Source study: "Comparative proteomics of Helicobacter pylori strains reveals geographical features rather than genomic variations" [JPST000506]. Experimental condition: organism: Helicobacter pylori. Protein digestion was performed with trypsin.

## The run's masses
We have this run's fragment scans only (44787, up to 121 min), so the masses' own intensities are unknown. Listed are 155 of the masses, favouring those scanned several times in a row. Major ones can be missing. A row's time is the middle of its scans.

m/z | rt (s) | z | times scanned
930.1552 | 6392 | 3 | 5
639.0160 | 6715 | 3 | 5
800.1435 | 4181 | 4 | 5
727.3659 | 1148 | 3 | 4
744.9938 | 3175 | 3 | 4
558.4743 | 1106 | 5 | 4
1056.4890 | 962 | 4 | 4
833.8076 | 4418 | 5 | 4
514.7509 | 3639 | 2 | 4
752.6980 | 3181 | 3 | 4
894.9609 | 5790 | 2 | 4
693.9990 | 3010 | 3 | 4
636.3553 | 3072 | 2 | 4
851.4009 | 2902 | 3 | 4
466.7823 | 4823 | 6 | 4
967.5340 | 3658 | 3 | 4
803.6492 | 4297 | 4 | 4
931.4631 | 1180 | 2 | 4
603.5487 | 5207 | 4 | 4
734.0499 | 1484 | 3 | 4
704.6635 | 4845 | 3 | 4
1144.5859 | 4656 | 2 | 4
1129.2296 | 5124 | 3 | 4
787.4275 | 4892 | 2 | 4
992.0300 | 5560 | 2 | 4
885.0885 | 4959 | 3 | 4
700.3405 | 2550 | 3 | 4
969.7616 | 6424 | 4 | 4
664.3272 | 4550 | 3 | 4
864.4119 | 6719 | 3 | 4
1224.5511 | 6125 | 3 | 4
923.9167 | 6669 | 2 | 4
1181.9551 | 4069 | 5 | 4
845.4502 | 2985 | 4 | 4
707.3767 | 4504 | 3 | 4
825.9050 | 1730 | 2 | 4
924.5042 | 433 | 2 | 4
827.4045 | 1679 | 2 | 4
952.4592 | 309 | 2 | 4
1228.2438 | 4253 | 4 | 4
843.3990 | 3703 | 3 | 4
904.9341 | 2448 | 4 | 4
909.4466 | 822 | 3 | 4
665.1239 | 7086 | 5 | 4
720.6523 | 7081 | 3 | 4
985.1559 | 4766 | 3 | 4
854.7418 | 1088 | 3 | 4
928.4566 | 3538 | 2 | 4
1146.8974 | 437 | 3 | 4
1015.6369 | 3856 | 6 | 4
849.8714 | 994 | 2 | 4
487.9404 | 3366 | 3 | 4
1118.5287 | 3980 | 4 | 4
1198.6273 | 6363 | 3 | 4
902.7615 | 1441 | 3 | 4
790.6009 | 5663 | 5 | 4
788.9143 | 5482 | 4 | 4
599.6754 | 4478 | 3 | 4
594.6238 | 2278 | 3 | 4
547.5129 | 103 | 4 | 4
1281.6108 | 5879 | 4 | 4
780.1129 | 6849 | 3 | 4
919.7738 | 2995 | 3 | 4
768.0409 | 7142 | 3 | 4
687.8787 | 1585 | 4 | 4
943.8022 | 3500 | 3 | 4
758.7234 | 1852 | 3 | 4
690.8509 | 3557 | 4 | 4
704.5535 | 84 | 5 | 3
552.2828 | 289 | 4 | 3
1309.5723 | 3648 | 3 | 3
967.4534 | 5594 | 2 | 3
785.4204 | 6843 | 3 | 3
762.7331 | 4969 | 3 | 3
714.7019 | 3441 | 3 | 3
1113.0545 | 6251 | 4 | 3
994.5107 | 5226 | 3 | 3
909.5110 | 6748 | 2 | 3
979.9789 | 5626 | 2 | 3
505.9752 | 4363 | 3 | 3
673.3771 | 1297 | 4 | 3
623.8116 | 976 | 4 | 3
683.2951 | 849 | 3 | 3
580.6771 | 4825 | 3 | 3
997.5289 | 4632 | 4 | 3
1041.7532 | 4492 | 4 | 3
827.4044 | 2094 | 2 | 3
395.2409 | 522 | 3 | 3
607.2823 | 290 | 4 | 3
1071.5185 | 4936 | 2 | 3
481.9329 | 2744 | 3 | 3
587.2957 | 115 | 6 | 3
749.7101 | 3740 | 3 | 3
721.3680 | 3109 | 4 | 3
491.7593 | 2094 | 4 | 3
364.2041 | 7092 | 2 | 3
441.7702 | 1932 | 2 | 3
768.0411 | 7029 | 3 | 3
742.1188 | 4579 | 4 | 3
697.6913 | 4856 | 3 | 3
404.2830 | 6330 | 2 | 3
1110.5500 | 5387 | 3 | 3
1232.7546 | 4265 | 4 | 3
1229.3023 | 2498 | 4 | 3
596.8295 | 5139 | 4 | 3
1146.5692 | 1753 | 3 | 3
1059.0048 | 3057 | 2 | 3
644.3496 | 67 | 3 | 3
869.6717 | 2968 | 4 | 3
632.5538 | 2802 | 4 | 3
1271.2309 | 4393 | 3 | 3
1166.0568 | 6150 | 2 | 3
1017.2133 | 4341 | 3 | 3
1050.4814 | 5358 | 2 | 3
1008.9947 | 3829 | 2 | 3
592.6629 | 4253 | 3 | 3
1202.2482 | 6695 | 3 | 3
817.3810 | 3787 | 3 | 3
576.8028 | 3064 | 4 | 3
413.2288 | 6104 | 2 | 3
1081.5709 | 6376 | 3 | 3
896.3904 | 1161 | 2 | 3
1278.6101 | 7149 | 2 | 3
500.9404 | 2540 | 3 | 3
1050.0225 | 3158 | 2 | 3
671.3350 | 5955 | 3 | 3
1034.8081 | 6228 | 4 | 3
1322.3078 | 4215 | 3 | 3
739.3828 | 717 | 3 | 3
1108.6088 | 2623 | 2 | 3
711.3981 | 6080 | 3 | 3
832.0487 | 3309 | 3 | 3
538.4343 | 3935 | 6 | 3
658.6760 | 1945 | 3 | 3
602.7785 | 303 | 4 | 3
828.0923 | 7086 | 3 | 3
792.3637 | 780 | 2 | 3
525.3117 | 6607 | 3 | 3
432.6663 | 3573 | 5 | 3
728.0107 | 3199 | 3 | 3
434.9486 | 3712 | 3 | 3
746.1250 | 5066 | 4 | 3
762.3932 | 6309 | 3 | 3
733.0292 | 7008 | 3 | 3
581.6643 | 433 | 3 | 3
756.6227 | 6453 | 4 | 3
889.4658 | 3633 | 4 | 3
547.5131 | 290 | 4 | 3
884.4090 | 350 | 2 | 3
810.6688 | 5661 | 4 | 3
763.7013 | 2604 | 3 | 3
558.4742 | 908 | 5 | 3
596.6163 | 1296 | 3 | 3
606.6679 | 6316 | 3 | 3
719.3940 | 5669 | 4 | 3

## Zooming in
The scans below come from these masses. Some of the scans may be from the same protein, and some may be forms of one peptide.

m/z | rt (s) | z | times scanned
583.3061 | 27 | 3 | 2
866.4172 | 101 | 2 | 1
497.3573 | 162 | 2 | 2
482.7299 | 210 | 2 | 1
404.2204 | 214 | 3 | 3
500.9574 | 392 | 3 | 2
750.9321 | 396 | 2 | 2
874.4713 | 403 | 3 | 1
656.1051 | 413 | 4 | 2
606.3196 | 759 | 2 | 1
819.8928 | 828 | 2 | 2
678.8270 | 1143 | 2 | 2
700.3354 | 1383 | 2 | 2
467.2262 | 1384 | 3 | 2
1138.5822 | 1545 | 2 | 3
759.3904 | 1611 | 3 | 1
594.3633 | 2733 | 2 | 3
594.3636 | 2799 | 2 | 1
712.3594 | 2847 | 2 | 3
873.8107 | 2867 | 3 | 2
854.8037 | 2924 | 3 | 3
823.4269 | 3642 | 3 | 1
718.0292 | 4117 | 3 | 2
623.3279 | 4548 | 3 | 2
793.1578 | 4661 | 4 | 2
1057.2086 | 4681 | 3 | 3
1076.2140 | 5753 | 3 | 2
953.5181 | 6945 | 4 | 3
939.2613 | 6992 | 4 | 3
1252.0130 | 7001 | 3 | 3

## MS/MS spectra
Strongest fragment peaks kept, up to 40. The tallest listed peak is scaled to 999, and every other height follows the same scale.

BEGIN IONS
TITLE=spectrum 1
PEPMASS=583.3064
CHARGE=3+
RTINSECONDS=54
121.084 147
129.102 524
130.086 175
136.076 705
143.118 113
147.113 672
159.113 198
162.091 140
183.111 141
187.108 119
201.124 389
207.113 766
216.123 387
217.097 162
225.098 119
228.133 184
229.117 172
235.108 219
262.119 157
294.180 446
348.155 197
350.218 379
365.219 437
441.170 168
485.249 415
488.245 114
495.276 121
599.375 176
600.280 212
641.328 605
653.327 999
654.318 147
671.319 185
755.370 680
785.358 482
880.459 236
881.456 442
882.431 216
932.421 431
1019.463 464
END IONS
Peak assignments: 147.113 is y1+ +K, 294.180 is y2+ +F, 365.219 is y3+ +A, 183.111 is y3++, 641.328 is y5+ +FE, 755.370 is y6+ +N, 350.218 is b3+ +VLH, 653.327 is b6+ +STD, 880.459 is b8+ +LN, 129.102 is y1-H2O+, 130.086 is y1-NH3+, 348.155 is internal-FEA, 441.170 is internal-HSTD
Suggested sequence: VLHSTDLNLNFEAFK
How sure: near certain
From: Putative L-lactate dehydrogenase subunit YkgG (BCM300_00142, A0A238GTJ9)
Probable co-eluting peptide: FSFNADYFR [z=2] - 235.108 is b2+, 485.249 is y3+, 600.280 is y4+, 671.319 is y5+, 785.358 is y6+, 932.421 is y7+, 1019.463 is y8+

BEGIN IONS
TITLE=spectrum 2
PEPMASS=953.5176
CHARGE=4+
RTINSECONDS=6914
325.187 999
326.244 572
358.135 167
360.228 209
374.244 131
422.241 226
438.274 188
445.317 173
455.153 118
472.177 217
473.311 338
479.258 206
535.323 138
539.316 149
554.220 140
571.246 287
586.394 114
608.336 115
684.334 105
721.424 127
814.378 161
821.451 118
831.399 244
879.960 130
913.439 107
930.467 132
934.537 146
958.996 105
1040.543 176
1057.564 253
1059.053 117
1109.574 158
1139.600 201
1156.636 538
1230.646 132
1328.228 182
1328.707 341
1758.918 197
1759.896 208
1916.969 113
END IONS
Peak assignments: 422.241 is y3+ +FQK, 535.323 is y4+ +I, 934.537 is y8+, 1758.918 is y14+, 879.960 is y14++, 1916.969 is y16+ +SA, 958.996 is y16++, 1059.053 is y18++ +SI, 1109.574 is y19++ +T, 326.244 is b3+ +LIV, 473.311 is b4+ +F, 586.394 is b5+ +L, 1057.564 is b9+, 1156.636 is b10+ +V, 1040.543 is b9-NH3+, 1139.600 is b10-NH3+, 445.317 is a4+, 325.187 is internal-PVQ, 358.135 is internal-NEN, 360.228 is internal-IVF, 438.274 is internal-PVQL, 472.177 is internal-NENN, 539.316 is internal-PVQLT, 1759.896 is y14+ 13C
Suggested sequence: LIVFLNENNVPVQLTSISAPEH(cam)KFEGLTQIFQK
How sure: long shot
Other contenders: LIVFLNENNVPVQLTSISAPEHK(cam)FEGLTQIFQK [long shot]; LIVFLNENNVPVQLTSISAPEHKFE(cam)GLTQIFQK [long shot]
From: Bacterial non-heme ferritin (ftnA, P52093), if the peptide is right

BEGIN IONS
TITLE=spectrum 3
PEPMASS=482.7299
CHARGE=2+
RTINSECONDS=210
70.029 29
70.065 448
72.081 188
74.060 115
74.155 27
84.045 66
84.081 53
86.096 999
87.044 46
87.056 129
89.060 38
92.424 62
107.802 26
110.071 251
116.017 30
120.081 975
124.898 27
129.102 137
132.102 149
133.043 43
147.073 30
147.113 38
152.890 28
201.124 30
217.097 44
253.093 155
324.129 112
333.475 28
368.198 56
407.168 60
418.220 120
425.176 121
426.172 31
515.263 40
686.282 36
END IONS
Peak assignments: 132.102 is y1+ +L, 253.093 is b2+ +DH, 324.129 is b3+ +A, 425.176 is b4+ +T, 686.282 is b6+ +FN, 407.168 is b4-H2O+, 74.060 is immonium T, 86.096 is immonium L/I, 87.056 is immonium N, 110.071 is immonium H, 120.081 is immonium F, 426.172 is b4+ 13C
Suggested sequence: DHATFNFL
How sure: near certain
From: Bacterial non-heme ferritin (ftnA, P52093)

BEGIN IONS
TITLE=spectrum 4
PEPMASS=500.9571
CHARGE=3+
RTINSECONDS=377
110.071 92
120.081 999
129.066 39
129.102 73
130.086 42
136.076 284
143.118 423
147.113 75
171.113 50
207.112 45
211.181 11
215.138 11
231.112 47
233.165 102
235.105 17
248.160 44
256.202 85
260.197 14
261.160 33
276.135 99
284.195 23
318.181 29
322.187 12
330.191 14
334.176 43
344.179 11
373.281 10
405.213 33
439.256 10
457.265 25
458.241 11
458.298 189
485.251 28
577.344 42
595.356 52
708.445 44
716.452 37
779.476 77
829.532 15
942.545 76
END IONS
Peak assignments: 147.113 is y1+ +K, 248.160 is y2+ +T, 458.298 is y4+ +PL, 595.356 is y5+ +H, 708.445 is y6+ +I, 779.476 is y7+ +A, 942.545 is y8+ +Y, 129.066 is b2+ +GA, 276.135 is b3+ +F, 129.102 is y1-H2O+, 130.086 is y1-NH3+, 577.344 is y5-H2O+, 143.118 is internal-LG-CO, 171.113 is internal-LG, 207.112 is internal-YA-CO, 215.138 is internal-LT, 233.165 is internal-FL-CO, 235.105 is internal-YA, 261.160 is internal-FL, 284.195 is internal-LGI, 318.181 is internal-FLG, 322.187 is internal-AIH, 334.176 is internal-GIY, 405.213 is internal-GIYA, 485.251 is internal-YAIH, 110.071 is immonium H, 120.081 is immonium F, 136.076 is immonium Y
Suggested sequence: GAFLGIYAIHPLTK
How sure: near certain
From: Leucine--tRNA ligase (leuS, P56457)

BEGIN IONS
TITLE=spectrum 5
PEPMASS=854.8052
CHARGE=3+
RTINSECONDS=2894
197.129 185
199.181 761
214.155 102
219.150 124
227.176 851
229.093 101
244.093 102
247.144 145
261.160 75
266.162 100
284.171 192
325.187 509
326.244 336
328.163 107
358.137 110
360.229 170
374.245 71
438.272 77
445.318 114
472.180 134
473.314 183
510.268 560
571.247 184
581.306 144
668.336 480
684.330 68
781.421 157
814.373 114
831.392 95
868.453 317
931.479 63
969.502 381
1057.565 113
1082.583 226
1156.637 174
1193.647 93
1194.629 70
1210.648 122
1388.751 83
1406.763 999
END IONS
Peak assignments: 284.171 is y2+ +HK, 510.268 is y4+ +PE, 581.306 is y5+ +A, 668.336 is y6+ +S, 781.421 is y7+ +I, 868.453 is y8+ +S, 969.502 is y9+ +T, 1082.583 is y10+ +L, 1210.648 is y11+ +Q, 1406.763 is y13+ +PV, 227.176 is b2+ +LI, 326.244 is b3+ +V, 473.314 is b4+ +F, 1057.565 is b9+, 1156.637 is b10+ +V, 266.162 is y2-H2O+, 1388.751 is y13-H2O+, 199.181 is a2+, 445.318 is a4+, 197.129 is internal-VP, 219.150 is internal-VF-CO, 229.093 is internal-NN, 244.093 is internal-NE, 247.144 is internal-VF, 261.160 is internal-FL, 325.187 is internal-PVQ, 328.163 is internal-NNV, 358.137 is internal-NEN, 360.229 is internal-IVF, 438.272 is internal-PVQL, 472.180 is internal-NENN
Suggested sequence: LIVFLNENNVPVQLTSISAPEHK
How sure: near certain
From: Bacterial non-heme ferritin (ftnA, P52093)

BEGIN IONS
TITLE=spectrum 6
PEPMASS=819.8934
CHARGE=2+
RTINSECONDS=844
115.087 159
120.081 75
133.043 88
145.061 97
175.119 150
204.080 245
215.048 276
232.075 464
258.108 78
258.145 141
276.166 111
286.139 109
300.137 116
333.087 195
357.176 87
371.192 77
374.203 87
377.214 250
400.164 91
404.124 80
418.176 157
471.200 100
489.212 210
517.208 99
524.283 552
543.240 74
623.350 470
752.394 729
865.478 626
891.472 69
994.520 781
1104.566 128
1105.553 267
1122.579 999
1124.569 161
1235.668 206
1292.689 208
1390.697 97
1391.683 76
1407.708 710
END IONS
Peak assignments: 175.119 is y1+ +R, 276.166 is y2+ +T, 377.214 is y3+ +T, 524.283 is y4+ +F, 623.350 is y5+ +V, 752.394 is y6+ +E, 865.478 is y7+ +I, 994.520 is y8+ +E, 1122.579 is y9+ +Q, 1235.668 is y10+ +I, 1292.689 is y11+ +G, 1407.708 is y12+ +N(deam), 232.075 is b2+ +AC(cam), 404.124 is b4+ +N(deam)G, 517.208 is b5+ +I, 1104.566 is y9-H2O+, 1105.553 is y9-NH3+, 1390.697 is y12-NH3+, 204.080 is a2+, 489.212 is a5+, 258.108 is internal-QE, 286.139 is internal-N(deam)GI, 333.087 is internal-C(cam)N(deam)G, 371.192 is internal-IQE, 120.081 is immonium F, 133.043 is immonium C(cam), 1391.683 is y12-NH3+ 13C
Suggested sequence: AC(cam)N(deam)GIQEIEVFTTR
How sure: near certain
From: Leucine--tRNA ligase (leuS, P56457)

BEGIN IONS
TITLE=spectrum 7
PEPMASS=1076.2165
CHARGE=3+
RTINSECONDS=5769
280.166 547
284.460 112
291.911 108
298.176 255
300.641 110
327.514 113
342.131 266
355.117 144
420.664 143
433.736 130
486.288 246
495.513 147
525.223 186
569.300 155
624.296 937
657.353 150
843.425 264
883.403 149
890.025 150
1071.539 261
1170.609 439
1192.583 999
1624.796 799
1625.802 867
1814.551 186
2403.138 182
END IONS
Peak assignments: 486.288 is y4+, 657.353 is y6+ +GN, 843.425 is y8+ +GE, 1071.539 is y10+ +ID, 1170.609 is y11+ +V, 1624.796 is y15+, 355.117 is b2+ +(cam)-HC(cam), 525.223 is b4+ +GI, 624.296 is b5+ +V, 1192.583 is b10+, 280.166 is internal-PVT-H2O, 298.176 is internal-PVT, 342.131 is internal-PED, 569.300 is internal-PETQL, 1625.802 is y15+ 13C
Suggested sequence: (cam)-HC(cam)GIVPETQLPVTLPEDIVIDGEGNPLEK
How sure: long shot
Other contenders: H(cam)C(cam)GIVPETQLPVTLPEDIVIDGEGNPLEK [long shot]
From: Leucine--tRNA ligase (leuS, P56457), if the peptide is right

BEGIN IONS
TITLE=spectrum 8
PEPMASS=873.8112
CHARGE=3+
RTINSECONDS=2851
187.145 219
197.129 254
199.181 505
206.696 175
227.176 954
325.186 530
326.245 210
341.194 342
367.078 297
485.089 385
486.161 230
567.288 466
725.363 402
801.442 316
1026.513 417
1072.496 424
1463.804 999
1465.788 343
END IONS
Peak assignments: 341.194 is y2+ +H(cam)K, 567.288 is y4+ +PE, 725.363 is y6+ +SA, 1026.513 is y9+ +TSI, 1463.804 is y13+, 227.176 is b2+ +LI, 326.245 is b3+ +V, 199.181 is a2+, 197.129 is internal-VP, 325.186 is internal-PVQ
Suggested sequence: LIVFLNENNVPVQLTSISAPEH(cam)K
How sure: toss-up
From: Bacterial non-heme ferritin (ftnA, P52093), if the peptide is right

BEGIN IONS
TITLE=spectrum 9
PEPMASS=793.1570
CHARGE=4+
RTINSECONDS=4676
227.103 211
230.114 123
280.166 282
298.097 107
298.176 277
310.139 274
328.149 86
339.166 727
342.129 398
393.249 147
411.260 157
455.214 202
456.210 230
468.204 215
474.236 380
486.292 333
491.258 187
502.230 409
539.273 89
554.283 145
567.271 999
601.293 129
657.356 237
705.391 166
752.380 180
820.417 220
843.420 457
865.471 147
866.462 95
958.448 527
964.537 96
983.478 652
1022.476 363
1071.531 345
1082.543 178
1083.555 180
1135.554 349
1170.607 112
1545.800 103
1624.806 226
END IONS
Peak assignments: 486.292 is y4+, 657.356 is y6+ +GN, 843.420 is y8+ +GE, 958.448 is y9+ +D, 1071.531 is y10+ +I, 1170.607 is y11+ +V, 1624.806 is y15+, 298.097 is b2+ +HC(cam), 468.204 is b4+ +GI, 567.271 is b5+ +V, 1022.476 is b9+, 1135.554 is b10+ +L, 1545.800 is b14+, 539.273 is a5+, 227.103 is internal-PE, 230.114 is internal-TQ, 280.166 is internal-PVT-H2O, 298.176 is internal-PVT, 310.139 is internal-PET-H2O, 328.149 is internal-PET, 342.129 is internal-PED, 411.260 is internal-LPVT, 455.214 is internal-LPED, 456.210 is internal-PETQ, 554.283 is internal-PEDIV
Suggested sequence: HC(cam)GIVPETQLPVTLPEDIVIDGEGNPLEK
How sure: very likely
From: Leucine--tRNA ligase (leuS, P56457)

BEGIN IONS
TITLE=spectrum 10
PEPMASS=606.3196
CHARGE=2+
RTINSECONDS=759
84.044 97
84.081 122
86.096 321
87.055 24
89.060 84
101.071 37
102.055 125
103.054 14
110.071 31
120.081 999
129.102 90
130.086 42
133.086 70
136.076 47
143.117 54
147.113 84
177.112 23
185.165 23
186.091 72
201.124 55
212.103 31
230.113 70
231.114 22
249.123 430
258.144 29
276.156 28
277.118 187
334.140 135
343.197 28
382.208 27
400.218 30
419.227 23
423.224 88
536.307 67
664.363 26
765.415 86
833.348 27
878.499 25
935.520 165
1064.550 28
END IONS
Peak assignments: 147.113 is y1+ +K, 276.156 is y2+ +Q(deam), 423.224 is y3+ +F, 536.307 is y4+ +I, 664.363 is y5+ +Q, 765.415 is y6+ +T, 878.499 is y7+ +L, 935.520 is y8+ +G, 277.118 is b2+ +FE, 334.140 is b3+ +G, 129.102 is y1-H2O+, 130.086 is y1-NH3+, 258.144 is y2-H2O+, 249.123 is a2+, 212.103 is internal-TQ-H2O, 230.113 is internal-TQ, 343.197 is internal-LTQ, 400.218 is internal-GLTQ, 84.044 is immonium E-H2O, 84.081 is immonium K-NH3, 86.096 is immonium L/I, 101.071 is immonium Q, 102.055 is immonium E, 120.081 is immonium F, 231.114 is internal-TQ 13C
Suggested sequence: FEGLTQIFQ(deam)K
How sure: near certain
From: Bacterial non-heme ferritin (ftnA, P52093)

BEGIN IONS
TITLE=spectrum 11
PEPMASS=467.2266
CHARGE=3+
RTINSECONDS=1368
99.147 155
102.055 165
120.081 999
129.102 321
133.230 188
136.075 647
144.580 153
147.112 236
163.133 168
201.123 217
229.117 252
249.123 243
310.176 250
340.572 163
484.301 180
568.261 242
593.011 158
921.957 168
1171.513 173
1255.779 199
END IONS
Peak assignments: 147.112 is y1+ +K, 310.176 is y2+ +Y, 568.261 is y4+ +EE, 229.117 is b2+ +VE, 129.102 is y1-H2O+, 201.123 is a2+, 102.055 is immonium E, 120.081 is immonium F, 136.075 is immonium Y
Suggested sequence: VEFEDLVEEYK
How sure: very likely
From: Putative L-lactate dehydrogenase subunit YkgG (BCM300_00142, A0A238GTJ9)

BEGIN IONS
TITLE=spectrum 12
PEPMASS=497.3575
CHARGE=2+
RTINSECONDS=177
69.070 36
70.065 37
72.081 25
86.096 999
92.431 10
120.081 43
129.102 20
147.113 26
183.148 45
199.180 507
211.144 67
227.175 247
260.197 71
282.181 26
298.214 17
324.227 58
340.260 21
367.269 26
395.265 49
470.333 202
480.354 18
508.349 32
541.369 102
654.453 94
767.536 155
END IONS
Peak assignments: nothing assigned
Suggested sequence: unassigned

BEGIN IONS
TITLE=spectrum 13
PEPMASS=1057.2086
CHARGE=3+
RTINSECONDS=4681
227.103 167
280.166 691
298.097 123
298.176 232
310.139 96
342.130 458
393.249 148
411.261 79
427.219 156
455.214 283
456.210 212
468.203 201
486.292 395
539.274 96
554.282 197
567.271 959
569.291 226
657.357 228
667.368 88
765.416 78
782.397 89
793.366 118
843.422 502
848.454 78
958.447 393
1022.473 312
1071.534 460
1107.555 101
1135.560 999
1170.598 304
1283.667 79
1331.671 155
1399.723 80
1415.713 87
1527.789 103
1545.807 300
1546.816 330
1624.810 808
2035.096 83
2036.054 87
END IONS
Same neutral mass as scan 9, in a different charge state and at about the same time. Recurring here: scan 9's b14+, y4+, y6+, y8+, y9+, y10+, y11+ and y15+.
Peak assignments: 486.292 is y4+, 657.357 is y6+ +GN, 843.422 is y8+ +GE, 958.447 is y9+ +D, 1071.534 is y10+ +I, 1170.598 is y11+ +V, 1624.810 is y15+, 298.097 is b2+ +HC(cam), 468.203 is b4+ +GI, 567.271 is b5+ +V, 793.366 is b7+ +PE, 1022.473 is b9+ +TQ, 1135.560 is b10+ +L, 1331.671 is b12+ +PV, 1545.807 is b14+ +TL, 1415.713 is b13-NH3+, 539.274 is a5+, 1107.555 is a10+, 227.103 is internal-PE, 280.166 is internal-PVT-H2O, 298.176 is internal-PVT, 342.130 is internal-PED, 411.261 is internal-LPVT, 427.219 is internal-VPET, 455.214 is internal-LPED, 456.210 is internal-PETQ, 554.282 is internal-PEDIV, 569.291 is internal-PETQL, 667.368 is internal-PEDIVI, 1546.816 is b14+ 13C
Suggested sequence: HC(cam)GIVPETQLPVTLPEDIVIDGEGNPLEK
How sure: near certain
From: Leucine--tRNA ligase (leuS, P56457)

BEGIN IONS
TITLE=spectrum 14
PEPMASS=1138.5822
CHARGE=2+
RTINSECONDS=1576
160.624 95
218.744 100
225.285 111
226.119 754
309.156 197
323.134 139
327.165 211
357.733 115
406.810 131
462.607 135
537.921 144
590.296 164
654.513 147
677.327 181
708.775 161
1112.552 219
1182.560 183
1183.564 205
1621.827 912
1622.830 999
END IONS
Peak assignments: 590.296 is y4+, 677.327 is y5+ +S, 1182.560 is y10+, 1621.827 is y14+, 309.156 is internal-PQT-H2O, 327.165 is internal-PQT, 1183.564 is y10+ 13C, 1622.830 is y14+ 13C
Suggested sequence: LNPQTTPQTIATYGLSWEQK
How sure: toss-up
From: Band 7 domain-containing protein (BIZ48_00650, A0A024C3S1), if the peptide is right

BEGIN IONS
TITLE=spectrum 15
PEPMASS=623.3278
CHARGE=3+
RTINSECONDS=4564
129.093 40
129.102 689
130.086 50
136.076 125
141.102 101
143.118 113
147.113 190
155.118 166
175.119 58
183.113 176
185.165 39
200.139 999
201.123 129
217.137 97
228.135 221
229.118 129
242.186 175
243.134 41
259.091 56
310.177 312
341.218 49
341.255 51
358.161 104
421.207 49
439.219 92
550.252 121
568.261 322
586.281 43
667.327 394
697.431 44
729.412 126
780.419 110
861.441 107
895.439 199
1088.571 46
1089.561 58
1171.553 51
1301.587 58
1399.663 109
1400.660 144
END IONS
Relative to scan 11, the neutral mass is about 468.30 Da heavier. Shared peaks include that scan's y1+, y2+ and y4+. Shifted by that mass: scan 11's b2+ to 697.431 (b6+ here).
Peak assignments: 147.113 is y1+ +K, 310.177 is y2+ +Y, 439.219 is y3+ +E, 568.261 is y4+ +E, 667.327 is y5+ +V, 780.419 is y6+ +L, 895.439 is y7+ +D, 1171.553 is y9+ +FE, 586.281 is y9++, 1399.663 is y11+ +VE, 228.135 is b2+ +NI, 341.218 is b3+ +I, 697.431 is b6+ +KVE, 1088.571 is b9+ +FED, 861.441 is b14++, 129.102 is y1-H2O+, 130.086 is y1-NH3+, 421.207 is y3-H2O+, 550.252 is y4-H2O+, 200.139 is a2+, 201.123 is internal-VE-CO, 229.118 is internal-VE, 242.186 is internal-IK, 259.091 is internal-EE, 341.255 is internal-IKV, 358.161 is internal-EDL, 136.076 is immonium Y, 1089.561 is b9+ 13C, 1400.660 is y11+ 13C
Suggested sequence: NIIKVEFEDLVEEYK
How sure: near certain
From: Putative L-lactate dehydrogenase subunit YkgG (BCM300_00142, A0A238GTJ9)

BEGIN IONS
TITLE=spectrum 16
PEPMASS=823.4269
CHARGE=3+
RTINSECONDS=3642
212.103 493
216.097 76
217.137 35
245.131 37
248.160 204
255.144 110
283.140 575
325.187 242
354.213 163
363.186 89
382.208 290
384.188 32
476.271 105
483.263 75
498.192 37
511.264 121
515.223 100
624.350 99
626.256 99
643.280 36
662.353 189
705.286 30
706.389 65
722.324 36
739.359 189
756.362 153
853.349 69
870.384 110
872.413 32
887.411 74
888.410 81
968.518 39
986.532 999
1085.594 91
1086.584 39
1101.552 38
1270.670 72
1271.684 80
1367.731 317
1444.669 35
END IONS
Peak assignments: 248.160 is y2+ +TK, 363.186 is y3+ +D, 476.271 is y4+ +I, 662.353 is y5+ +W, 986.532 is y8+ +PNI, 1085.594 is y9+ +V, 1270.670 is y12+ +GGA, 1367.731 is y13+ +P, 216.097 is b2+ +TN, 515.223 is b5+ +NNA, 643.280 is b6+ +Q, 756.362 is b7+ +I, 887.411 is b8+ +M, 968.518 is y8-H2O+, 498.192 is b5-NH3+, 626.256 is b6-NH3+, 870.384 is b8-NH3+, 212.103 is internal-PN, 217.137 is internal-IM-CO, 245.131 is internal-IM, 283.140 is internal-PGGA, 325.187 is internal-PNI, 382.208 is internal-AVPN, 511.264 is internal-PNIW, 624.350 is internal-PNIWI, 888.410 is b8+ 13C, 1086.584 is y9+ 13C, 1271.684 is y12+ 13C
Suggested sequence: TNNNAQIMLTPGGAVPNIWIDTK
How sure: near certain
From: Band 7 domain-containing protein (BIZ48_00650, A0A024C3S1)

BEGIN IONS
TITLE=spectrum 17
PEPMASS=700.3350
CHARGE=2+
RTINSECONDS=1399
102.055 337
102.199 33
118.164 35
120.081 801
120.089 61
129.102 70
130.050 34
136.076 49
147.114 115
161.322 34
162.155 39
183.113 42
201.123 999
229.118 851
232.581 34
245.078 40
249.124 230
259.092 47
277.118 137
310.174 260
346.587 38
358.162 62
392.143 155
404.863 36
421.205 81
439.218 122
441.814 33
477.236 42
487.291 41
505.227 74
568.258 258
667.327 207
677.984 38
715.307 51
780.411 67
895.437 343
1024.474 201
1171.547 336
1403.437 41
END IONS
The same neutral mass as scan 11, in a different charge state. Recurring here: that scan's b2+, y1+, y2+ and y4+.
Peak assignments: 147.114 is y1+ +K, 310.174 is y2+ +Y, 439.218 is y3+ +E, 568.258 is y4+ +E, 667.327 is y5+ +V, 780.411 is y6+ +L, 895.437 is y7+ +D, 1024.474 is y8+ +E, 1171.547 is y9+ +F, 229.118 is b2+ +VE, 505.227 is b4+ +FE, 129.102 is y1-H2O+, 421.205 is y3-H2O+, 201.123 is a2+, 477.236 is a4+, 245.078 is internal-ED, 249.124 is internal-EF-CO, 259.092 is internal-EE, 277.118 is internal-EF, 358.162 is internal-EDL, 392.143 is internal-FED, 102.055 is immonium E, 120.081 is immonium F, 136.076 is immonium Y
Suggested sequence: VEFEDLVEEYK
How sure: near certain
From: Putative L-lactate dehydrogenase subunit YkgG (BCM300_00142, A0A238GTJ9)

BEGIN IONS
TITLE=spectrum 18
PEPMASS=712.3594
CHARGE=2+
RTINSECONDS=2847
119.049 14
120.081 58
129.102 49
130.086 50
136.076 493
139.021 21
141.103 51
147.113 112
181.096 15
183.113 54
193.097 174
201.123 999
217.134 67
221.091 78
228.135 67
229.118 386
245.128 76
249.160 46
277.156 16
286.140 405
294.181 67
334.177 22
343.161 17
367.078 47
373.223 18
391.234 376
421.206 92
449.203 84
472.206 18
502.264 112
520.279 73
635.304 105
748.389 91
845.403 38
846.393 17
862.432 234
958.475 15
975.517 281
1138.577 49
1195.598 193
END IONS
Peak assignments: 147.113 is y1+ +K, 294.181 is y2+ +F, 391.234 is y3+ +P, 520.279 is y4+ +E, 635.304 is y5+ +D, 748.389 is y6+ +L, 862.432 is y7+ +N, 975.517 is y8+ +L, 1138.577 is y9+ +Y, 1195.598 is y10+ +G, 229.118 is b2+ +DL, 286.140 is b3+ +G, 449.203 is b4+ +Y, 129.102 is y1-H2O+, 130.086 is y1-NH3+, 277.156 is y2-NH3+, 373.223 is y3-H2O+, 502.264 is y4-H2O+, 845.403 is y7-NH3+, 201.123 is a2+, 421.206 is a4+, 193.097 is internal-GY-CO, 217.134 is internal-PF-CO, 221.091 is internal-GY, 228.135 is internal-LN, 245.128 is internal-PF, 334.177 is internal-LGY, 343.161 is internal-NLD, 472.206 is internal-NLDE, 120.081 is immonium F, 136.076 is immonium Y, 846.393 is y7-NH3+ 13C
Suggested sequence: DLGYLNLDEPFK
How sure: near certain
From: a variant or close relative of Leucine--tRNA ligase (leuS, P56457)

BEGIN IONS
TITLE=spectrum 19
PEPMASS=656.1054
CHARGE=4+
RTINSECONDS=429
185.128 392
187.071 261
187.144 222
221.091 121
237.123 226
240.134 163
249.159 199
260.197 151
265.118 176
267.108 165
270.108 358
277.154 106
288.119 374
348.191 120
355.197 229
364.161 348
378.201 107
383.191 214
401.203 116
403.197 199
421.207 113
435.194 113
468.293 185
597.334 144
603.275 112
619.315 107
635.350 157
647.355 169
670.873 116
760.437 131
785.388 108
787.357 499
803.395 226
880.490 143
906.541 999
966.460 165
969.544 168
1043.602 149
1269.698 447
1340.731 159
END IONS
Peak assignments: 260.197 is y2+ +IK, 468.293 is y4+ +HA, 597.334 is y5+ +E, 906.541 is y8+ +PLV, 1043.602 is y9+ +H, 1269.698 is y11+ +PE, 635.350 is y11++, 1340.731 is y12+ +A, 670.873 is y12++, 187.071 is b2+ +AD, 288.119 is b3+ +T, 401.203 is b4+ +I, 270.108 is b3-H2O+, 383.191 is b4-H2O+, 603.275 is b6-H2O+, 803.395 is b8-H2O+, 966.460 is b9-H2O+, 185.128 is internal-IA, 221.091 is internal-YG, 237.123 is internal-TY-CO, 249.159 is internal-IY-CO, 265.118 is internal-TY, 267.108 is internal-EH, 277.154 is internal-IY, 348.191 is internal-YIA, 364.161 is internal-PEH, 378.201 is internal-TIY, 421.207 is internal-YGVT, 435.194 is internal-APEH, 647.355 is internal-PLVEHA
Suggested sequence: ADTIYGVTYIAIAPEHPLVEHAIK
How sure: very likely
From: Leucine--tRNA ligase (leuS, P56457)

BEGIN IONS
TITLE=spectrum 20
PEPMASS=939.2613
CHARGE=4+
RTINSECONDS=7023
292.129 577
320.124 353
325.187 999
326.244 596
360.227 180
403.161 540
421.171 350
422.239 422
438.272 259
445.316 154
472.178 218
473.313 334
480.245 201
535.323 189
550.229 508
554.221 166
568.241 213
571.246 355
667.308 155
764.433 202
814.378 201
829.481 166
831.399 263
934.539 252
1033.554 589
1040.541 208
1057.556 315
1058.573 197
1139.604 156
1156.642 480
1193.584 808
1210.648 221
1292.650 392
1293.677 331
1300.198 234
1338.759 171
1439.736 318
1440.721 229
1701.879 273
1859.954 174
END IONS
Against scan 5, the neutral mass is about 1191.62 Da heavier. The peaks in common include scan 5's b3+, b4+, b9+ and b10+. Moved by the same mass: scan 5's y4+ to 1701.879 (y14+ here), y6+ to 1859.954 (y16+ here).
Peak assignments: 422.239 is y3+ +FQK, 535.323 is y4+ +I, 764.433 is y6+ +TQ, 934.539 is y8+ +GL, 1210.648 is y10+ +FE, 1338.759 is y11+ +K, 1701.879 is y14+ +PEH, 1859.954 is y16+ +SA, 326.244 is b3+ +LIV, 473.313 is b4+ +F, 829.481 is b7+ +LNE, 1057.556 is b9+ +NN, 1156.642 is b10+ +V, 1040.541 is b9-NH3+, 1139.604 is b10-NH3+, 445.316 is a4+, 325.187 is internal-PVQ, 360.227 is internal-IVF, 438.272 is internal-PVQL, 472.178 is internal-NENN, 1058.573 is b9+ 13C
Suggested sequence: LIVFLNENNVPVQLTSISAPEHKFEGLTQIFQK
How sure: very likely
From: Bacterial non-heme ferritin (ftnA, P52093)

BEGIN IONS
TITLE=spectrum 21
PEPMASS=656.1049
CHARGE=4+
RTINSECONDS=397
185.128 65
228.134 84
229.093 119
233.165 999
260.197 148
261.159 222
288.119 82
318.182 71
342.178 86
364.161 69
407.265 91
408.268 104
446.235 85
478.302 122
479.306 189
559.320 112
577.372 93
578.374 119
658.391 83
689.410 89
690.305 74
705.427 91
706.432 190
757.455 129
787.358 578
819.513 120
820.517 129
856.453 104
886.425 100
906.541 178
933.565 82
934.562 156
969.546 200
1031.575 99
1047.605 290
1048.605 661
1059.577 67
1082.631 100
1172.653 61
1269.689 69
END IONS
The same precursor as scan 19. Shared peaks include scan 19's b3+, y2+, y8+ and y11+.
Peak assignments: 260.197 is y2+ +IK, 906.541 is y8+, 1172.653 is y10+ +EH, 1269.689 is y11+ +P, 288.119 is b3+ +ADT
Suggested sequence: ADTIYGVTYIAIAPEHPLVEHAIK
How sure: toss-up
From: Leucine--tRNA ligase (leuS, P56457), if the peptide is right

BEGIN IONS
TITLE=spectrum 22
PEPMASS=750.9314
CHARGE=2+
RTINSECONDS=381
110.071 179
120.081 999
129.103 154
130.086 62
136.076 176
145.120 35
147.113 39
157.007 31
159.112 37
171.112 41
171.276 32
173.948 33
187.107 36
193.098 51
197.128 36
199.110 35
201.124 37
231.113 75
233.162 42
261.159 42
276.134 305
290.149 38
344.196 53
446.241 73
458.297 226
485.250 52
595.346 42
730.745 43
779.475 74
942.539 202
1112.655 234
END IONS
The same neutral mass as scan 4, in a different charge state and at about the same time. The peaks in common include scan 4's b3+, y1+, y4+, y7+ and y8+.
Peak assignments: 147.113 is y1+ +K, 458.297 is y4+ +PLT, 779.475 is y7+ +AIH, 942.539 is y8+ +Y, 1112.655 is y10+ +GI, 276.134 is b3+ +GAF, 446.241 is b5+ +LG, 129.103 is y1-H2O+, 130.086 is y1-NH3+, 171.112 is internal-LG, 233.162 is internal-FL-CO, 261.159 is internal-FL, 485.250 is internal-YAIH, 110.071 is immonium H, 120.081 is immonium F, 136.076 is immonium Y
Suggested sequence: GAFLGIYAIHPLTK
How sure: near certain
From: Leucine--tRNA ligase (leuS, P56457)

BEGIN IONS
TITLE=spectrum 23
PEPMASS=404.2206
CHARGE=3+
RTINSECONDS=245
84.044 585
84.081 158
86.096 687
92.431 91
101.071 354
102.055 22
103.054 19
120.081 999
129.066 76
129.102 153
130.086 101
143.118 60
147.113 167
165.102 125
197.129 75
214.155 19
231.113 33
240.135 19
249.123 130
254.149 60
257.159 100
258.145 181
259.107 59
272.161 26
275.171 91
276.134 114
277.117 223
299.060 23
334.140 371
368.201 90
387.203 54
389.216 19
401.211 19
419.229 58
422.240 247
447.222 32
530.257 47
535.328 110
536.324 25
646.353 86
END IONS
Relative to scan 10, the neutral mass is about 0.98 Da lighter. The peaks in common include that scan's b2+, b3+ and y1+. Shifted by that mass: that scan's y2+ to 275.171, y3+ to 422.240, y4+ to 535.328.
Peak assignments: 147.113 is y1+ +K, 275.171 is y2+ +Q, 422.240 is y3+ +F, 535.328 is y4+ +I, 277.117 is b2+ +FE, 334.140 is b3+ +G, 447.222 is b4+ +L, 129.102 is y1-H2O+, 130.086 is y1-NH3+, 257.159 is y2-H2O+, 258.145 is y2-NH3+, 646.353 is y5-NH3+, 259.107 is b2-H2O+, 530.257 is b5-H2O+, 249.123 is a2+, 419.229 is a4+, 254.149 is internal-GLT-H2O, 272.161 is internal-GLT, 276.134 is internal-FQ, 389.216 is internal-QIF, 84.044 is immonium E-H2O, 84.081 is immonium K-NH3, 86.096 is immonium L/I, 101.071 is immonium Q, 102.055 is immonium E, 120.081 is immonium F, 536.324 is y4+ 13C
Suggested sequence: FEGLTQIFQK
How sure: near certain
From: Bacterial non-heme ferritin (ftnA, P52093)

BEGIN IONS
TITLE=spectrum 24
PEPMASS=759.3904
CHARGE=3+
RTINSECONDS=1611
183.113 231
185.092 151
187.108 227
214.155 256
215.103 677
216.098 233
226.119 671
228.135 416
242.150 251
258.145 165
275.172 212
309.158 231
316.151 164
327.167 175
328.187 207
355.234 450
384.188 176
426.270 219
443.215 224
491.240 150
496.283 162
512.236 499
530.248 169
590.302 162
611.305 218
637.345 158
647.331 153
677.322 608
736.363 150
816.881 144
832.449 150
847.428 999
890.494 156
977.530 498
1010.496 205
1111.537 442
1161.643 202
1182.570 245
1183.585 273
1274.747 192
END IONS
Peak assignments: 275.172 is y2+ +QK, 590.302 is y4+ +WE, 677.322 is y5+ +S, 847.428 is y7+ +GL, 1010.496 is y8+ +Y, 1111.537 is y9+ +T, 1182.570 is y10+ +A, 228.135 is b2+ +LN, 258.145 is y2-NH3+, 637.345 is b6-H2O+, 309.158 is internal-PQT-H2O, 327.167 is internal-PQT, 1183.585 is y10+ 13C
Suggested sequence: LNPQTTPQTIATYGLSWEQK
How sure: very likely
From: Band 7 domain-containing protein (BIZ48_00650, A0A024C3S1)

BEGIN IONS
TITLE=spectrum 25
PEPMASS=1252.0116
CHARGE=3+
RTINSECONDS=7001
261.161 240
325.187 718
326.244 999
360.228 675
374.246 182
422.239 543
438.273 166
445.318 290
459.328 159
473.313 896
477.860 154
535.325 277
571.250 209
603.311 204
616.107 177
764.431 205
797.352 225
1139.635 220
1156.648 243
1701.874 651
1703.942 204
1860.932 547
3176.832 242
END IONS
The same neutral mass as scan 20, in a different charge state and at about the same time. Recurring here: that scan's b3+, b4+, b10+, y3+, y4+ and y6+.
Peak assignments: 422.239 is y3+ +FQK, 535.325 is y4+ +I, 764.431 is y6+ +TQ, 326.244 is b3+ +LIV, 473.313 is b4+ +F, 1156.648 is b10+, 445.318 is a4+, 261.161 is internal-FL, 325.187 is internal-PVQ, 360.228 is internal-IVF, 438.273 is internal-PVQL
Suggested sequence: LIVFLNENNVPVQLTSISAPEHKFEGLTQIFQK
How sure: toss-up
From: Bacterial non-heme ferritin (ftnA, P52093), if the peptide is right

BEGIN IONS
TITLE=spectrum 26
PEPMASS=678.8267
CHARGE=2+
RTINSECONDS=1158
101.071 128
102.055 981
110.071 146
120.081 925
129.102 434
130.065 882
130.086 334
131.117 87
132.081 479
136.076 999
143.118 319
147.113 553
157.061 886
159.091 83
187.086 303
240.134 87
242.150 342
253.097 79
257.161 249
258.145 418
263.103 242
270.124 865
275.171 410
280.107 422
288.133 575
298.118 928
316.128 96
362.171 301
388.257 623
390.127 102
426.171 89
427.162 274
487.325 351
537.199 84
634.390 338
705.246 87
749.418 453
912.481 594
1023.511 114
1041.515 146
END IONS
Peak assignments: 147.113 is y1+ +K, 275.171 is y2+ +Q, 388.257 is y3+ +L, 487.325 is y4+ +V, 634.390 is y5+ +F, 749.418 is y6+ +D, 912.481 is y7+ +Y, 1041.515 is y8+ +E, 316.128 is b2+ +EW, 129.102 is y1-H2O+, 130.086 is y1-NH3+, 257.161 is y2-H2O+, 258.145 is y2-NH3+, 1023.511 is y8-H2O+, 298.118 is b2-H2O+, 427.162 is b3-H2O+, 705.246 is b5-H2O+, 102.055 is a1+, 288.133 is a2+, 242.150 is internal-LQ, 263.103 is internal-DF, 362.171 is internal-DFV, 426.171 is internal-YDF, 101.071 is immonium Q, 120.081 is immonium F, 136.076 is immonium Y, 159.091 is immonium W
Suggested sequence: EWEYDFVLQK
How sure: near certain
From: Periplasmic protein (HGK51_02730, A0ABD7CCC4)

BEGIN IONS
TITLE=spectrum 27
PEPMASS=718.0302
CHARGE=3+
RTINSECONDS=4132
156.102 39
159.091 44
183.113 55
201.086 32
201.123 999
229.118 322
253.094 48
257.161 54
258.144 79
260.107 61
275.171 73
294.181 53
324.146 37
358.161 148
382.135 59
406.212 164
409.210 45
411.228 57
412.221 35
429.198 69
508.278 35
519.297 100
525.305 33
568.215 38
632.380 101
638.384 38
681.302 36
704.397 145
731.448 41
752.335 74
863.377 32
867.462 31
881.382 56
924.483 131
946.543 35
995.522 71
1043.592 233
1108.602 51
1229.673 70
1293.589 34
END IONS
Peak assignments: 275.171 is y2+ +QK, 406.212 is y3+ +M, 519.297 is y4+ +I, 632.380 is y5+ +L, 731.448 is y6+ +V, 946.543 is y8+ +SQ, 1043.592 is y9+ +P, 1229.673 is y10+ +W, 229.118 is b2+ +DL, 358.161 is b3+ +E, 429.198 is b4+ +A, 257.161 is y2-H2O+, 258.144 is y2-NH3+, 752.335 is b13-NH3++, 201.123 is a2+, 201.086 is internal-EA, 253.094 is internal-DH, 260.107 is internal-MQ, 324.146 is internal-HW, 382.135 is internal-EDH, 412.221 is internal-PSQV, 525.305 is internal-PSQVL, 568.215 is internal-EDHW, 638.384 is internal-PSQVLI, 159.091 is immonium W
Suggested sequence: DLEALEDHWPSQVLIMQK
How sure: near certain
From: Leucine--tRNA ligase (leuS, P56457)

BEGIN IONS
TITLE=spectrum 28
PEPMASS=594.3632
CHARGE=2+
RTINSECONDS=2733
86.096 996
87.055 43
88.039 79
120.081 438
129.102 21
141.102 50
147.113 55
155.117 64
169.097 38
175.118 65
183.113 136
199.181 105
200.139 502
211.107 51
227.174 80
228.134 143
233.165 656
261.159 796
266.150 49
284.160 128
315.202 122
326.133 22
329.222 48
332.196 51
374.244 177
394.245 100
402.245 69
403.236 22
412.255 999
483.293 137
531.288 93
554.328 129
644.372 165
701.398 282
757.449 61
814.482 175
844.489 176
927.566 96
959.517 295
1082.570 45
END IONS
Peak assignments: 147.113 is y1+ +K, 315.202 is y3+ +PA, 412.255 is y4+ +P, 483.293 is y5+ +A, 554.328 is y6+ +A, 701.398 is y7+ +F, 814.482 is y8+ +L, 927.566 is y9+ +I, 261.159 is b2+ +LF, 374.244 is b3+ +I, 129.102 is y1-H2O+, 200.139 is y2-H2O+, 394.245 is y4-H2O+, 233.165 is a2+, 141.102 is internal-AP-CO, 169.097 is internal-AP, 199.181 is internal-IL-CO, 227.174 is internal-IL, 266.150 is internal-APP, 332.196 is internal-LFA, 403.236 is internal-LFAA, 86.096 is immonium L/I, 120.081 is immonium F
Suggested sequence: LFILFAAPPAK
How sure: near certain
From: Leucine--tRNA ligase (leuS, P56457)
Probable co-eluting peptide: NLDSLLENLR [z=2] - 175.118 is y1+, 228.134 is b2+, 402.245 is y3+, 531.288 is y4+, 644.372 is y5+, 757.449 is y6+, 844.489 is y7+, 959.517 is y8+

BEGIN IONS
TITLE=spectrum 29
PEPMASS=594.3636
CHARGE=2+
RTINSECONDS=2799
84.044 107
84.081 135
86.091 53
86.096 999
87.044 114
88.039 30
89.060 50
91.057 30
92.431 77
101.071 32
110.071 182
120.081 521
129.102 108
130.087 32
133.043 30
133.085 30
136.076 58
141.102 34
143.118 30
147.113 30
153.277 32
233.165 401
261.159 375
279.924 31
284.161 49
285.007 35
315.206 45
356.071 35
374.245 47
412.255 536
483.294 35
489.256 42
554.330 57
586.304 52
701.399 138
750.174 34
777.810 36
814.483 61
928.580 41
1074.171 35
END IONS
Same precursor as scan 28. Recurring here: that scan's b3+, y1+, y3+, y4+, y5+, y6+, y7+ and y8+.
Peak assignments: 147.113 is y1+ +K, 315.206 is y3+ +PA, 412.255 is y4+ +P, 483.294 is y5+ +A, 554.330 is y6+ +A, 701.399 is y7+ +F, 814.483 is y8+ +L, 261.159 is b2+ +LF, 374.245 is b3+ +I, 129.102 is y1-H2O+, 130.087 is y1-NH3+, 233.165 is a2+, 84.081 is immonium K-NH3, 86.096 is immonium L/I, 120.081 is immonium F
Suggested sequence: LFILFAAPPAK
How sure: near certain
From: Leucine--tRNA ligase (leuS, P56457)

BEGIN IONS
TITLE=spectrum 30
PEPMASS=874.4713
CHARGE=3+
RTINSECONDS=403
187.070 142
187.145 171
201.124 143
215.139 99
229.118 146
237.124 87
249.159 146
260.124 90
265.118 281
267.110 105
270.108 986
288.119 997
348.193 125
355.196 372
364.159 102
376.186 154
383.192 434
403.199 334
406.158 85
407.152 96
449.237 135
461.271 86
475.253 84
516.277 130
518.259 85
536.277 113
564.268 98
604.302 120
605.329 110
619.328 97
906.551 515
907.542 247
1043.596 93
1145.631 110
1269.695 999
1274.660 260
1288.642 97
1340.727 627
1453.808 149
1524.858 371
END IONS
The same neutral mass as scan 19, at another charge and at about the same time. Shared peaks include scan 19's b2+, b3+, y8+, y9+, y11+ and y12+.
Peak assignments: 906.551 is y8+, 1043.596 is y9+ +H, 1269.695 is y11+ +PE, 1340.727 is y12+ +A, 1453.808 is y13+ +I, 1524.858 is y14+ +A, 187.070 is b2+ +AD, 288.119 is b3+ +T, 564.268 is b5+ +IY, 270.108 is b3-H2O+, 383.192 is b4-H2O+, 260.124 is a3+, 536.277 is a5+, 187.145 is internal-TI-CO, 201.124 is internal-VT, 215.139 is internal-TI, 229.118 is internal-VE, 237.124 is internal-TY-CO, 265.118 is internal-TY, 267.110 is internal-EH, 348.193 is internal-YIA, 364.159 is internal-PEH, 449.237 is internal-TYIA, 461.271 is internal-YIAI, 907.542 is y8+ 13C
Suggested sequence: ADTIYGVTYIAIAPEHPLVEHAIK
How sure: very likely
From: Leucine--tRNA ligase (leuS, P56457)

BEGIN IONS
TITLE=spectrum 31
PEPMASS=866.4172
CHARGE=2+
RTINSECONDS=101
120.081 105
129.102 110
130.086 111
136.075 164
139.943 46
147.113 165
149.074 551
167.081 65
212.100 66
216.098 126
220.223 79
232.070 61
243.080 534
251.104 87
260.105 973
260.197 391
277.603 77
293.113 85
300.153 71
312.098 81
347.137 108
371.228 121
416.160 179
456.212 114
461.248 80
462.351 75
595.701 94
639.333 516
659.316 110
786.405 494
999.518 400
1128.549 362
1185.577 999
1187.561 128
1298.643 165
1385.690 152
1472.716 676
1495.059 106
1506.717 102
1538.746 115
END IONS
Peak assignments: 147.113 is y1+ +K, 260.197 is y2+ +L, 639.333 is y5+ +SYE, 786.405 is y6+ +F, 999.518 is y8+ +NV, 1128.549 is y9+ +E, 1185.577 is y10+ +G, 1298.643 is y11+ +L, 1385.690 is y12+ +S, 1472.716 is y13+ +S, 260.105 is b2+ +MQ, 347.137 is b3+ +S, 129.102 is y1-H2O+, 130.086 is y1-NH3+, 371.228 is y3-H2O+, 243.080 is b2-NH3+, 416.160 is b4-H2O+, 216.098 is internal-QS, 251.104 is internal-SY, 293.113 is internal-YE, 300.153 is internal-LGE, 120.081 is immonium F, 136.075 is immonium Y
Suggested sequence: MQSSLGENVFSYELK
How sure: near certain
From: Periplasmic protein (HGK51_02730, A0ABD7CCC4)

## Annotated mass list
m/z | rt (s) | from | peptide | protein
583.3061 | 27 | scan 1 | VLHSTDLNLNFEAFK | Putative L-lactate dehydrogenase subunit YkgG (A0A238GTJ9)
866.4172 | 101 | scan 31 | MQSSLGENVFSYELK | Periplasmic protein (A0ABD7CCC4)
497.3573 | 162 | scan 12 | no label | -
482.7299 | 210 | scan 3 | DHATFNFL | ftnA
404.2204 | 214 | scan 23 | FEGLTQIFQK | ftnA
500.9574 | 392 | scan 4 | GAFLGIYAIHPLTK | leuS
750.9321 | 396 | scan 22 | GAFLGIYAIHPLTK | leuS
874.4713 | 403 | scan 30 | ADTIYGVTYIAIAPEHPLVEHAIK | leuS
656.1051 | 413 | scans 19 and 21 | ADTIYGVTYIAIAPEHPLVEHAIK | leuS
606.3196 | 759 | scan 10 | FEGLTQIFQ(deam)K | ftnA
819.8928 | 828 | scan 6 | AC(cam)N(deam)GIQEIEVFTTR | leuS
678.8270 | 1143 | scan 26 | EWEYDFVLQK | Periplasmic protein (A0ABD7CCC4)
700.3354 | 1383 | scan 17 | VEFEDLVEEYK | Putative L-lactate dehydrogenase subunit YkgG (A0A238GTJ9)
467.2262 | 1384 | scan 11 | VEFEDLVEEYK | Putative L-lactate dehydrogenase subunit YkgG (A0A238GTJ9)
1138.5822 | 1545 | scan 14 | LNPQTTPQTIATYGLSWEQK (uncertain) | Band 7 domain-containing protein (A0A024C3S1), if the peptide is right
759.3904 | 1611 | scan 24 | LNPQTTPQTIATYGLSWEQK | Band 7 domain-containing protein (A0A024C3S1)
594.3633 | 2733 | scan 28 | LFILFAAPPAK | leuS
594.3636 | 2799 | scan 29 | LFILFAAPPAK | leuS
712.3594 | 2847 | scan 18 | DLGYLNLDEPFK | a variant or close relative of leuS
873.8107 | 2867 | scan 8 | LIVFLNENNVPVQLTSISAPEH(cam)K (only a guess) | ftnA, if the peptide is right
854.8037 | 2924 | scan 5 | LIVFLNENNVPVQLTSISAPEHK | ftnA
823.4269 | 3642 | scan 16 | TNNNAQIMLTPGGAVPNIWIDTK | Band 7 domain-containing protein (A0A024C3S1)
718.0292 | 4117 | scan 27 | DLEALEDHWPSQVLIMQK | leuS
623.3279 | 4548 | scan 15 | NIIKVEFEDLVEEYK | Putative L-lactate dehydrogenase subunit YkgG (A0A238GTJ9)
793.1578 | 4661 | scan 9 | HC(cam)GIVPETQLPVTLPEDIVIDGEGNPLEK | leuS
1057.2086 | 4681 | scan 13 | HC(cam)GIVPETQLPVTLPEDIVIDGEGNPLEK | leuS
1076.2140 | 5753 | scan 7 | (cam)-HC(cam)GIVPETQLPVTLPEDIVIDGEGNPLEK (only a guess) | leuS, if the peptide is right
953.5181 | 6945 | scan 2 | LIVFLNENNVPVQLTSISAPEH(cam)KFEGLTQIFQK (only a guess) | ftnA, if the peptide is right
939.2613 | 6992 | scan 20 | LIVFLNENNVPVQLTSISAPEHKFEGLTQIFQK | ftnA
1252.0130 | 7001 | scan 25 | LIVFLNENNVPVQLTSISAPEHKFEGLTQIFQK (uncertain) | ftnA, if the peptide is right

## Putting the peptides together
- Scans 1, 11, 15 and 17: 3 peptides of Putative L-lactate dehydrogenase subunit YkgG (BCM300_00142, A0A238GTJ9). These scans cover residues 28-42 and 76-90 of its 211 residues.
- Scans 3, 5, 10, 20 and 23: 4 peptides of Bacterial non-heme ferritin (ftnA, P52093). These scans cover residues 57-89 and 113-120 of its 167 residues. Scans 2, 8 and 25 may belong here too.
- Scans 4, 6, 9, 13, 18, 19, 22, 27, 28, 29 and 30: 7 peptides of Leucine--tRNA ligase (leuS, P56457) or of its close relatives. Scans 7 and 21 may belong here too.
- Scans 16 and 24: 2 peptides of Band 7 domain-containing protein (BIZ48_00650, A0A024C3S1). These scans cover residues 150-169 and 327-349 of its 362 residues. Scan 14 may belong here too.
- Scans 26 and 31: 2 peptides of Periplasmic protein (HGK51_02730, A0ABD7CCC4). These scans cover residues 115-129 and 160-169 of its 273 residues.